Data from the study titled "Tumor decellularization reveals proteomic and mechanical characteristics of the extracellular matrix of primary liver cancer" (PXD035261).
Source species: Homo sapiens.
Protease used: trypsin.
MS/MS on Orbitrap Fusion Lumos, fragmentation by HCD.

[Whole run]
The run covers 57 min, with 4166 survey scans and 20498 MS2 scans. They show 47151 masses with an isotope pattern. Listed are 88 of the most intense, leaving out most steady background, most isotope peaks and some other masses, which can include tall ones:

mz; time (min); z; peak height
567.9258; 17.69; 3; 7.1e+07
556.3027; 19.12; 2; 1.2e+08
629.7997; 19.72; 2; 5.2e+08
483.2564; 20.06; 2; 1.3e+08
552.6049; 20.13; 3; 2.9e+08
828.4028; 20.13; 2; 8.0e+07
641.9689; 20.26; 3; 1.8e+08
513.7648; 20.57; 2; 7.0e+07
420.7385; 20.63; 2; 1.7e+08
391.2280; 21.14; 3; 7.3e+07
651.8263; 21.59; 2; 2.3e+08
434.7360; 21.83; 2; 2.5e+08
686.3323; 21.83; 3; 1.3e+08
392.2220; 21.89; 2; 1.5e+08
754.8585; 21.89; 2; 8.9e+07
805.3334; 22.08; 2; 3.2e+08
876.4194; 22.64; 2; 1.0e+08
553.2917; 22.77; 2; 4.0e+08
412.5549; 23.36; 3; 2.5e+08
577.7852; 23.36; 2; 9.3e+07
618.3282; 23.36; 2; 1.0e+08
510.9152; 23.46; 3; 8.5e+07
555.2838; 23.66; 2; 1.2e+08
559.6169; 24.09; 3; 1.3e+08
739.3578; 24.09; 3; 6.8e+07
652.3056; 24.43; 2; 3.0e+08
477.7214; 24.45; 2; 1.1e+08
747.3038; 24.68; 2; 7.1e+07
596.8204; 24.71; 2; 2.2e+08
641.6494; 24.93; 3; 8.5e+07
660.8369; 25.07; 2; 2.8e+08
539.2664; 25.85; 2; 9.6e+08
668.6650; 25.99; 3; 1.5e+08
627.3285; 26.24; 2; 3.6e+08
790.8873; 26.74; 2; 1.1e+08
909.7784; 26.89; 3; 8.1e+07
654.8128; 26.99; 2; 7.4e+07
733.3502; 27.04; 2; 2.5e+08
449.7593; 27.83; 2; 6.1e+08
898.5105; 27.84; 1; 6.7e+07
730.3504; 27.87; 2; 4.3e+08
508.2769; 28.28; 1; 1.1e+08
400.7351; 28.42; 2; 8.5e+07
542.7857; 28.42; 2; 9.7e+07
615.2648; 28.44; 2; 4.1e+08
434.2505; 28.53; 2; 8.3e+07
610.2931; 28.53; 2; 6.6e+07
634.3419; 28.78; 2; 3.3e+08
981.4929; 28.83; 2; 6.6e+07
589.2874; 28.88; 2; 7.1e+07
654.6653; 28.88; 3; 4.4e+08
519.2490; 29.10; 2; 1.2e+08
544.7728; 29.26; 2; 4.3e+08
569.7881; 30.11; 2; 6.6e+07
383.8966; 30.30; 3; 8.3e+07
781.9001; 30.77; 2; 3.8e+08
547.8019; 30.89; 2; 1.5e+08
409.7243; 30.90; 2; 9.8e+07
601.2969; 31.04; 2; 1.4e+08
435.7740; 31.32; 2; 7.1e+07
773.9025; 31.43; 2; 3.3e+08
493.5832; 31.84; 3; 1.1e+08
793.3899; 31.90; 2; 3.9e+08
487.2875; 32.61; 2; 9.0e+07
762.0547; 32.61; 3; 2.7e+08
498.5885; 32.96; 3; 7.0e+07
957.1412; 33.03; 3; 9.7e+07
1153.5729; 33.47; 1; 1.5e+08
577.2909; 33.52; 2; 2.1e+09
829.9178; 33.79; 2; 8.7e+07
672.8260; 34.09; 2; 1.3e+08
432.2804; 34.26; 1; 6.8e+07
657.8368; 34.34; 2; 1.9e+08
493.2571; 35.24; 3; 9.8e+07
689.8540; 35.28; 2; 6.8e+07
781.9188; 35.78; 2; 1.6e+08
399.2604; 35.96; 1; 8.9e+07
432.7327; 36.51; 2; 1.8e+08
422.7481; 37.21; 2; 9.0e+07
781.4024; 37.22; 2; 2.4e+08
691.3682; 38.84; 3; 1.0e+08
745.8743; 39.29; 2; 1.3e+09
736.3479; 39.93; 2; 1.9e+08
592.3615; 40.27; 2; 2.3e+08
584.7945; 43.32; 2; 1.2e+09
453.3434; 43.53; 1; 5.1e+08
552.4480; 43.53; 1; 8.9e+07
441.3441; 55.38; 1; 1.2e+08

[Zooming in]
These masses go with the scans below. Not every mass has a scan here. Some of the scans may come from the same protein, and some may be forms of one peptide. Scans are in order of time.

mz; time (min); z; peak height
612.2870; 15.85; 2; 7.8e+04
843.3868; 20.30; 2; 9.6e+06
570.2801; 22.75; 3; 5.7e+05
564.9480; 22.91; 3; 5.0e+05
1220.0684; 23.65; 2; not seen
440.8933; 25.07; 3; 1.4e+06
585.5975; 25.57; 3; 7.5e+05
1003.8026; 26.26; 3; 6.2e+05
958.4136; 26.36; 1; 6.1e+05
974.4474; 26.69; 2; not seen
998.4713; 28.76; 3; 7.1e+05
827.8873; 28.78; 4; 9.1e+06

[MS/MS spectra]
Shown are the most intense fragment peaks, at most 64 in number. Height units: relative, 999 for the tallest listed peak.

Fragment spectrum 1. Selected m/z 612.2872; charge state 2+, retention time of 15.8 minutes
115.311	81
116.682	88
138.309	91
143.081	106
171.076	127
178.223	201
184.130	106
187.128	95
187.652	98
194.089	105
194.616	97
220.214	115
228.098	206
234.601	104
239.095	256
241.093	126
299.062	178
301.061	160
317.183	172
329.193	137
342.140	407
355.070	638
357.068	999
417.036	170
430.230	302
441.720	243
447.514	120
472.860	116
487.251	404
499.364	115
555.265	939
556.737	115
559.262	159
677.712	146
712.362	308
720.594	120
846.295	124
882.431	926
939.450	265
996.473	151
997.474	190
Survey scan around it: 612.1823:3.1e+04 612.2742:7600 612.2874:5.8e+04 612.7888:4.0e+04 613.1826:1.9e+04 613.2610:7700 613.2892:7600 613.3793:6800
Peptide call: GGP(ox)GGP(ox)GPQGP(ox)P(ox)GK [favoured]
Peak annotations: [(555.265, "y12^2"), (882.431, "y9"), (342.140, "b5"), (487.251, "y5"), (712.362, "y7"), (430.230, "y4"), (939.450, "y10"), (441.720, "y9^2"), (228.098, "b3"), (317.183, "y3"), (996.473, "y11"), (171.076, "internal GP(ox)"), (143.081, "internal GP(ox)-CO")]

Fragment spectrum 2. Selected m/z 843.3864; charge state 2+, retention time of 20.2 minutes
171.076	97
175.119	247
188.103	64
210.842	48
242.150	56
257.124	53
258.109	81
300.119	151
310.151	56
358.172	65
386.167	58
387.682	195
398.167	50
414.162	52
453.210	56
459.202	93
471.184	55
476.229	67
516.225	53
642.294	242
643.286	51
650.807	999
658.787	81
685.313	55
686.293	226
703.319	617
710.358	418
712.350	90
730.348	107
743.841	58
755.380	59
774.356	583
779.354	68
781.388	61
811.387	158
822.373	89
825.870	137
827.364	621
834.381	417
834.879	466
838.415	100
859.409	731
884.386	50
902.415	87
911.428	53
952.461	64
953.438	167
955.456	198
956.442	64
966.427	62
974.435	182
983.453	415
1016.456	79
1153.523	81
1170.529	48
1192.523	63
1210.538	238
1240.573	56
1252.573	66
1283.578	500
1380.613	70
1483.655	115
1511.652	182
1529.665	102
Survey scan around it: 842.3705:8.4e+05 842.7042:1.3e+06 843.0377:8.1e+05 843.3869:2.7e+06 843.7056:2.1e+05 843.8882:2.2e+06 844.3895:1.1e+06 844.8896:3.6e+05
Peptide call: GAAGEP(ox)GRDGVP(ox)GGP(ox)GMR [favoured]
Peak annotations: [(650.807, "y13^2"), (859.409, "y9"), (827.364, "b9"), (703.319, "y7"), (1283.578, "y13-NH3"), (834.879, "precursor-NH3^2"), (834.381, "precursor-H2O^2"), (983.453, "b11"), (175.119, "y1"), (642.294, "y13-NH3^2"), (1210.538, "b14"), (686.293, "y7-NH3"), (955.456, "a11"), (1511.652, "b17"), (974.435, "y10"), (300.119, "internal GEP(ox)"), (1483.655, "a17"), (171.076, "internal P(ox)G"), (459.202, "y4-NH3"), (1153.523, "b13"), (258.109, "internal AGE"), (1380.613, "b16"), (779.354, "y16^2"), (476.229, "y4"), (358.172, "a5"), (966.427, "b11-NH3"), (386.167, "b5"), (743.841, "y15^2"), (257.124, "b4"), (516.225, "y5-NH3"), (398.167, "internal P(ox)GGP(ox)G"), (884.386, "b10"), (1170.529, "y12-NH3")]

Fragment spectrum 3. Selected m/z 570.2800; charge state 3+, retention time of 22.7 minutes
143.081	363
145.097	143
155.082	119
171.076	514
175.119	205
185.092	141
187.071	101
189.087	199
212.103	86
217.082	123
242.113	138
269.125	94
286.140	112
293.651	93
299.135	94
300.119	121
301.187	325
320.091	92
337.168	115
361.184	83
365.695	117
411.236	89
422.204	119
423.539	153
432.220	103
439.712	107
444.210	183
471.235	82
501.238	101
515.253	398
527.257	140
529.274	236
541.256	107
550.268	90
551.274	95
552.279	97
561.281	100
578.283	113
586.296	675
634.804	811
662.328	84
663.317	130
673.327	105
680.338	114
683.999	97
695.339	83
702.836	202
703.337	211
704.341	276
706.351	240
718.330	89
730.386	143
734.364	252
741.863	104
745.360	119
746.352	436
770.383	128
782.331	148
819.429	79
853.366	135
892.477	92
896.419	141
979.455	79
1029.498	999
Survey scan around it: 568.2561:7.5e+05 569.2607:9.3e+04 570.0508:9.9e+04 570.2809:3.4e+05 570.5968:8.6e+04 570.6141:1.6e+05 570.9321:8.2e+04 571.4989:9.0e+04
Peptide call: no peptide assigned

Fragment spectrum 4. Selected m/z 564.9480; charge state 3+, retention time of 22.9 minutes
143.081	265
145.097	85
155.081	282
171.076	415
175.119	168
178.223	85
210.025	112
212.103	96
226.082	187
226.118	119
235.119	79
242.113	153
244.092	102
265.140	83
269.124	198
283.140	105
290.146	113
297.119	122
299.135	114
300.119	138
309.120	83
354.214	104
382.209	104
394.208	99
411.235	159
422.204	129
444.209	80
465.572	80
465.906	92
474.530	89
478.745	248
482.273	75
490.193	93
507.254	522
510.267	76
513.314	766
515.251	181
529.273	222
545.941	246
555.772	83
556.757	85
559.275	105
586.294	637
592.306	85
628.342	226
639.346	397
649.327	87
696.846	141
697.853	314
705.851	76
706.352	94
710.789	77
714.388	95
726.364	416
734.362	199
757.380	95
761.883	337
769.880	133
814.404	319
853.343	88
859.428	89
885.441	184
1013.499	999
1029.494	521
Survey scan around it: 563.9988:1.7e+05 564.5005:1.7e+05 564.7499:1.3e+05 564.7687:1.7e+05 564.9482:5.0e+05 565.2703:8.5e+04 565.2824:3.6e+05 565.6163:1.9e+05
Peptide call: GP(ox)AGPNGIP(ox)GEKGPAGER [uncertain] or GPAGP(ox)NGIP(ox)GEKGPAGER [outside chance]
Too few site-determining ions to place the modification firmly.
Peak annotations, taking the likeliest candidate: [(1013.499, "y10"), (586.294, "y6"), (507.254, "y10^2"), (726.364, "y15^2"), (171.076, "b2"), (761.883, "y16^2"), (697.853, "y14^2"), (155.081, "internal GP"), (143.081, "a2"), (545.941, "y17^3"), (529.273, "y5"), (269.124, "internal GPN"), (175.119, "y1"), (242.113, "b3"), (300.119, "internal P(ox)GE"), (226.118, "internal AGP"), (299.135, "b4"), (559.275, "precursor-NH3^3"), (283.140, "internal GPAG"), (354.214, "internal KGPA"), (382.209, "internal PNGI"), (212.103, "internal PN"), (714.388, "y7"), (649.327, "y13^2"), (592.306, "y12^2"), (265.140, "y5^2")]

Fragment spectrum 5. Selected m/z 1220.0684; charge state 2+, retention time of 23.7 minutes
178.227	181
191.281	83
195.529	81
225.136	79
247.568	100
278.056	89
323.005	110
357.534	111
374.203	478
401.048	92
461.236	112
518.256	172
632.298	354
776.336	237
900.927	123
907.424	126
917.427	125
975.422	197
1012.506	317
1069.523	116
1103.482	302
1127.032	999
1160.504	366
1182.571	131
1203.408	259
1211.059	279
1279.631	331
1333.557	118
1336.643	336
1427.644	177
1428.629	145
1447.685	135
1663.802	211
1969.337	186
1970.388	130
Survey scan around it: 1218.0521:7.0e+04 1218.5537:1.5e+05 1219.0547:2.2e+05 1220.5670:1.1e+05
Peptide call: GEP(ox)GPQGHAGAQGPP(ox)GPP(ox)GINGSP(ox)GGK [favoured]
Peak annotations: [(1127.032, "y25^2"), (374.203, "y4"), (1160.504, "b13"), (632.298, "y7"), (1336.643, "y15"), (1279.631, "y14"), (1012.506, "y11"), (1103.482, "b12"), (1211.059, "precursor-H2O^2"), (776.336, "b8"), (1663.802, "y19"), (975.422, "b11"), (1427.644, "b16"), (518.256, "y6"), (1447.685, "y16-NH3"), (1182.571, "y13"), (900.927, "y20^2"), (1069.523, "y12"), (461.236, "y5")]

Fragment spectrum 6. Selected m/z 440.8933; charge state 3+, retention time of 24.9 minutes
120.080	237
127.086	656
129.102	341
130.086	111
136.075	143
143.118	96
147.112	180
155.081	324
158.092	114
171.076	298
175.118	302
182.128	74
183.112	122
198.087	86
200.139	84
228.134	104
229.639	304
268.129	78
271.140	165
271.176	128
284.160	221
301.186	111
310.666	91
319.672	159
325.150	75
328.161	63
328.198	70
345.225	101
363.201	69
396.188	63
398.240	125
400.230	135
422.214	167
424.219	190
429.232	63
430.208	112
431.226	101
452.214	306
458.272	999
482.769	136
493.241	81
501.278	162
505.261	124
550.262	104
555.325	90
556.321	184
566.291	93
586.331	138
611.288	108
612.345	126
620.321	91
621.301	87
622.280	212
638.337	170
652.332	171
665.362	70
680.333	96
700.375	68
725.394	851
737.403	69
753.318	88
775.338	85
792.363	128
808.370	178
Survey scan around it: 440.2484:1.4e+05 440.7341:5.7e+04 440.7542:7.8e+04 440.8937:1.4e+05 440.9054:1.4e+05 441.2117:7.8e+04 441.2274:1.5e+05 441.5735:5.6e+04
Peptide call: GPP(ox)GPAGANGAP(ox)GLR [favoured]
Peak annotations: [(458.272, "y4"), (127.086, "a2"), (155.081, "b2"), (229.639, "y4^2"), (175.118, "y1"), (284.160, "internal P(ox)GL"), (586.331, "y6"), (792.363, "b10"), (271.176, "y2-NH3"), (158.092, "y1-NH3"), (550.262, "b7"), (345.225, "y3"), (621.301, "b8"), (775.338, "b10-NH3"), (493.241, "b6"), (268.129, "b3"), (325.150, "b4"), (328.198, "y3-NH3"), (700.375, "y7"), (396.188, "internal P(ox)GPAG")]

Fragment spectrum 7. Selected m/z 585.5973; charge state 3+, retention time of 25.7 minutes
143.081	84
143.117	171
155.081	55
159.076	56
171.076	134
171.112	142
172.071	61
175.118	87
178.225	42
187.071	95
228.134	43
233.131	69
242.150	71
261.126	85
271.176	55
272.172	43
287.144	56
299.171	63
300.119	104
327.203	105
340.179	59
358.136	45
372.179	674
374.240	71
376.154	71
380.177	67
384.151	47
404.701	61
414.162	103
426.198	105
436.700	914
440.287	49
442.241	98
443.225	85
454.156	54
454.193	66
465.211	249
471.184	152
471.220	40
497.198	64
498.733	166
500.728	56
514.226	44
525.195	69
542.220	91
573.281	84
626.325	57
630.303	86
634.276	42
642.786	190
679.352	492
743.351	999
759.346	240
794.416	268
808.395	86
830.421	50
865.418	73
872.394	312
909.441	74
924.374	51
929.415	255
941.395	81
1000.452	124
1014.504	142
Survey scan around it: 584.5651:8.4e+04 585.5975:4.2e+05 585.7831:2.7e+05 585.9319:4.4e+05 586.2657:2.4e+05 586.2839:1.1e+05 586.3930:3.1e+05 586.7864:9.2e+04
Peptide call: GENGLP(ox)GENGAP(ox)GPM(ox)GPR [uncertain] or GENGLP(ox)GENGAP(ox)GP(ox)MGPR [outside chance]
Too few site-determining ions to place the modification firmly.
Peak annotations, taking the likeliest candidate: [(743.351, "y7"), (372.179, "y7^2"), (679.352, "y7-CH4SO"), (642.786, "y13^2"), (471.184, "internal P(ox)GENG"), (300.119, "internal P(ox)GE"), (414.162, "internal P(ox)GEN"), (187.071, "b2"), (542.220, "internal P(ox)GENGA"), (175.118, "y1"), (630.303, "y6"), (443.225, "a5"), (573.281, "y5"), (941.395, "b10"), (454.193, "b5-NH3"), (340.179, "y7-CH4SO^2"), (159.076, "a2"), (287.144, "y5^2"), (924.374, "b10-NH3"), (358.136, "b4"), (272.172, "y2"), (634.276, "y13-NH3^2"), (471.220, "b5")]

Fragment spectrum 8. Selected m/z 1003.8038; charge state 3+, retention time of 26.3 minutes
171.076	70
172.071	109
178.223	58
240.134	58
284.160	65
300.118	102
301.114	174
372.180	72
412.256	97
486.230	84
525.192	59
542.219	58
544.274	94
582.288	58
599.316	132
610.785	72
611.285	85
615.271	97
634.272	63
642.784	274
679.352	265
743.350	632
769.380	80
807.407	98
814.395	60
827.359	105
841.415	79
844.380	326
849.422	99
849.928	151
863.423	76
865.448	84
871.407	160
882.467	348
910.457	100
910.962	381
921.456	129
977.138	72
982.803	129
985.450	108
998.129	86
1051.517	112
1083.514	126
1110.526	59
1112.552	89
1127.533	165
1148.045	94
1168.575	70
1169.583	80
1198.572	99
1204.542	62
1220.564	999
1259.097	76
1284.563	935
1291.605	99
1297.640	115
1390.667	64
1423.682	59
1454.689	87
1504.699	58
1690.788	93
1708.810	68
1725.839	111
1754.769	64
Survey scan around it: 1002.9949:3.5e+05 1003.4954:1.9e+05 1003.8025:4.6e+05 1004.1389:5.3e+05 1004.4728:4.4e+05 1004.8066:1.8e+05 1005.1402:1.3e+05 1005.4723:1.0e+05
Peptide call: NGEKGETGAP(ox)GLKGENGLP(ox)GENGAP(ox)GPM(ox)GPR [outside chance] or NGEKGETGAP(ox)GLKGENGLP(ox)GENGAP(ox)GP(ox)MGPR [outside chance] or NGEKGETGAP(ox)GLKGENGLP(ox)GENGAP(ox)GPMGP(ox)R [outside chance]
Too few site-determining ions to place the modification firmly.
Peak annotations, taking the likeliest candidate: [(1220.564, "y13-CH4SO"), (1284.563, "y13"), (743.350, "y7"), (844.380, "b9"), (642.784, "y13^2"), (679.352, "y7-CH4SO"), (301.114, "b3"), (1127.533, "b12"), (871.407, "y9"), (921.456, "y10-CH4SO"), (1083.514, "y22^2"), (1051.517, "y22-CH4SO^2"), (1725.839, "b18"), (172.071, "b2"), (985.450, "y10"), (827.359, "b9-NH3"), (300.118, "internal P(ox)GE"), (807.407, "y9-CH4SO"), (615.271, "b6"), (412.256, "internal P(ox)GLK"), (1690.788, "y18-CH4SO"), (998.129, "precursor-NH3^3"), (611.285, "y13-CH4SO^2 iso1"), (486.230, "b5"), (863.423, "b18^2"), (372.180, "y7^2"), (610.785, "y13-CH4SO^2"), (171.076, "internal P(ox)G"), (1708.810, "b18-NH3"), (284.160, "internal P(ox)GL"), (1754.769, "y18"), (1390.667, "y15-CH4SO"), (634.272, "y13-NH3^2"), (1423.682, "b15-H2O"), (542.219, "internal P(ox)GENGA")]

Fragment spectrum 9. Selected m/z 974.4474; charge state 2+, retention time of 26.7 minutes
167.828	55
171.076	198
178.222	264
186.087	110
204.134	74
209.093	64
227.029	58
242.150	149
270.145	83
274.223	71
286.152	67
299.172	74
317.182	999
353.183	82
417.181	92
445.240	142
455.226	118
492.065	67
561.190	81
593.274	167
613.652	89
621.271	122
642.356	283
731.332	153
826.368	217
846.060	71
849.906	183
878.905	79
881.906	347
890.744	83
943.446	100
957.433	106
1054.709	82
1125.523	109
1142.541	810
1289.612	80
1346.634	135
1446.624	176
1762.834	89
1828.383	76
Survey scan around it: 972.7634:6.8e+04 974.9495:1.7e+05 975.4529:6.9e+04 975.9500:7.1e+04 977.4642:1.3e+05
Peptide call: GQP(ox)GVM(ox)GFP(ox)GP(ox)KGNDGAP(ox)GK [uncertain]
Peak annotations: [(317.182, "y3"), (1142.541, "y12"), (881.906, "y18^2"), (171.076, "internal P(ox)G"), (849.906, "y18-CH4SO^2"), (731.332, "y8"), (242.150, "internal P(ox)K"), (445.240, "y5"), (1346.634, "y14"), (621.271, "internal P(ox)GVM(ox)GF"), (455.226, "b5"), (186.087, "b2"), (1125.523, "y12-NH3"), (417.181, "internal P(ox)GVM(ox)"), (270.145, "internal P(ox)GV"), (1289.612, "y13"), (299.172, "y3-H2O"), (204.134, "y2")]

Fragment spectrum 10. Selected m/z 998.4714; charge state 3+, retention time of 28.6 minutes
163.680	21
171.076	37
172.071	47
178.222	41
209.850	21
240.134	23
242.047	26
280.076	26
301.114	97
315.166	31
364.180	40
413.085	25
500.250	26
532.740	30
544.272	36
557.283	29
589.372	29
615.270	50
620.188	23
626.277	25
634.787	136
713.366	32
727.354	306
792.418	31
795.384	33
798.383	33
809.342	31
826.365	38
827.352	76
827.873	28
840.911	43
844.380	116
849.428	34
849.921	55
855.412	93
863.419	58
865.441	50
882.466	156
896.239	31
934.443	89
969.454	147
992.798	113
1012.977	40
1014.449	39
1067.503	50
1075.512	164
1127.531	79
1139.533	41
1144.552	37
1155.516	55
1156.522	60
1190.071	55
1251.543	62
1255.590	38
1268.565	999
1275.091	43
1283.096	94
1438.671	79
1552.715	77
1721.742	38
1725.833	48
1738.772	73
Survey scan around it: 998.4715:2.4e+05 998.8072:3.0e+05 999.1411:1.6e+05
Peptide call: NGEKGETGAP(ox)GLKGENGLP(ox)GENGAP(ox)GPMGPR [favoured]
Peak annotations: [(1268.565, "y13"), (727.354, "y7"), (1075.512, "y22^2"), (969.454, "y10"), (634.787, "y13^2"), (844.380, "b9"), (992.798, "precursor-NH3^3"), (301.114, "b3"), (1283.096, "y27^2"), (855.412, "y9"), (1127.531, "b12"), (1438.671, "y15"), (1552.715, "y16"), (827.352, "b9-NH3"), (1738.772, "y18"), (1251.543, "y13-NH3"), (1156.522, "y12 iso1"), (863.419, "b18^2"), (1155.516, "y12"), (1190.071, "y25^2"), (615.270, "b6"), (1725.833, "b18"), (172.071, "b2"), (1139.533, "y24^2"), (1012.977, "b21^2"), (364.180, "y7^2"), (1014.449, "b11"), (826.365, "b9-H2O"), (1721.742, "y18-NH3"), (171.076, "internal P(ox)G"), (798.383, "y8"), (315.166, "internal GEK"), (557.283, "y5"), (626.277, "y13-NH3^2")]

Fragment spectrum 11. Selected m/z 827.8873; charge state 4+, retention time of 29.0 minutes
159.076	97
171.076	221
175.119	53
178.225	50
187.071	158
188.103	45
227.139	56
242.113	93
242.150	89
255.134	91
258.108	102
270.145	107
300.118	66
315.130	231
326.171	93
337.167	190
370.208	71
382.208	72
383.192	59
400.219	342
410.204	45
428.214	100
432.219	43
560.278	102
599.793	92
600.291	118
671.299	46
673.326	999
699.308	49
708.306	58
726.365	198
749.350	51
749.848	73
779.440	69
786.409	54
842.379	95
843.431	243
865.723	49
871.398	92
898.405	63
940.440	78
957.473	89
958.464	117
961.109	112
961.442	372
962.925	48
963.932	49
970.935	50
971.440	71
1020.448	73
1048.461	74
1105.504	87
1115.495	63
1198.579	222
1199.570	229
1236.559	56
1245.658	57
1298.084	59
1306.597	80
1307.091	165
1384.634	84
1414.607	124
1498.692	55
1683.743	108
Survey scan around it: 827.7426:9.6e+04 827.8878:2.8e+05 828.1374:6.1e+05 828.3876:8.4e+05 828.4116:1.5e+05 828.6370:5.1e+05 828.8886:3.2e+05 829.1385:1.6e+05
Peptide call: GEAGIP(ox)GVP(ox)GAKGEDGKDGSP(ox)GEP(ox)GANGLP(ox)GAAGER [outside chance]
Peak annotations: [(673.326, "y7"), (961.442, "y31^3 iso1"), (400.219, "a5"), (843.431, "y9"), (315.130, "b4"), (1198.579, "y13"), (171.076, "internal P(ox)G"), (337.167, "y7^2"), (1307.091, "y28^2 iso1"), (187.071, "b2"), (600.291, "y13^2 iso1"), (961.109, "y31^3"), (270.145, "internal P(ox)GV"), (258.108, "b3"), (560.278, "y6"), (428.214, "b5"), (159.076, "a2"), (242.113, "internal P(ox)GA"), (599.793, "y13^2"), (871.398, "y28^3"), (957.473, "y10"), (242.150, "internal AGI"), (1384.634, "y15"), (1306.597, "y28^2"), (940.440, "y10-NH3"), (1020.448, "y22-NH3^2"), (749.848, "y16^2 iso1"), (971.440, "y21^2"), (370.208, "internal P(ox)GAK"), (300.118, "internal P(ox)GE"), (1298.084, "y28-NH3^2"), (383.192, "internal P(ox)GVP(ox)"), (227.139, "internal IP(ox)"), (786.409, "y8"), (175.119, "y1"), (749.350, "y16^2"), (962.925, "y21-NH3^2"), (410.204, "b5-H2O"), (432.219, "y4")]

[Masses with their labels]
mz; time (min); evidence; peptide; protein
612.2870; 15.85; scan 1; GGP(ox)GGP(ox)GPQGP(ox)P(ox)GK (uncertain); COL3A1, if the peptide is right
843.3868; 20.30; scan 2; GAAGEP(ox)GRDGVP(ox)GGP(ox)GMR (uncertain); COL3A1, if the peptide is right
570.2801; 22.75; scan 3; unlabelled; -
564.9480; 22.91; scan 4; GP(ox)AGPNGIP(ox)GEKGPAGER (uncertain); COL3A1, if the peptide is right
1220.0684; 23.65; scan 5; GEP(ox)GPQGHAGAQGPP(ox)GPP(ox)GINGSP(ox)GGK (uncertain); COL3A1, if the peptide is right
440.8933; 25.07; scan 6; GPP(ox)GPAGANGAP(ox)GLR (uncertain); COL3A1, if the peptide is right
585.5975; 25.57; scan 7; GENGLP(ox)GENGAP(ox)GPM(ox)GPR (uncertain); COL3A1, if the peptide is right
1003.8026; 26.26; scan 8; NGEKGETGAP(ox)GLKGENGLP(ox)GENGAP(ox)GPM(ox)GPR (only a guess); COL3A1, if the peptide is right
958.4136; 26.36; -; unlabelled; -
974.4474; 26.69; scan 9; GQP(ox)GVM(ox)GFP(ox)GP(ox)KGNDGAP(ox)GK (only a guess); COL3A1, if the peptide is right
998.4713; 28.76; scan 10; NGEKGETGAP(ox)GLKGENGLP(ox)GENGAP(ox)GPMGPR (uncertain); COL3A1, if the peptide is right
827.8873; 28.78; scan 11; GEAGIP(ox)GVP(ox)GAKGEDGKDGSP(ox)GEP(ox)GANGLP(ox)GAAGER (only a guess); COL3A1, if the peptide is right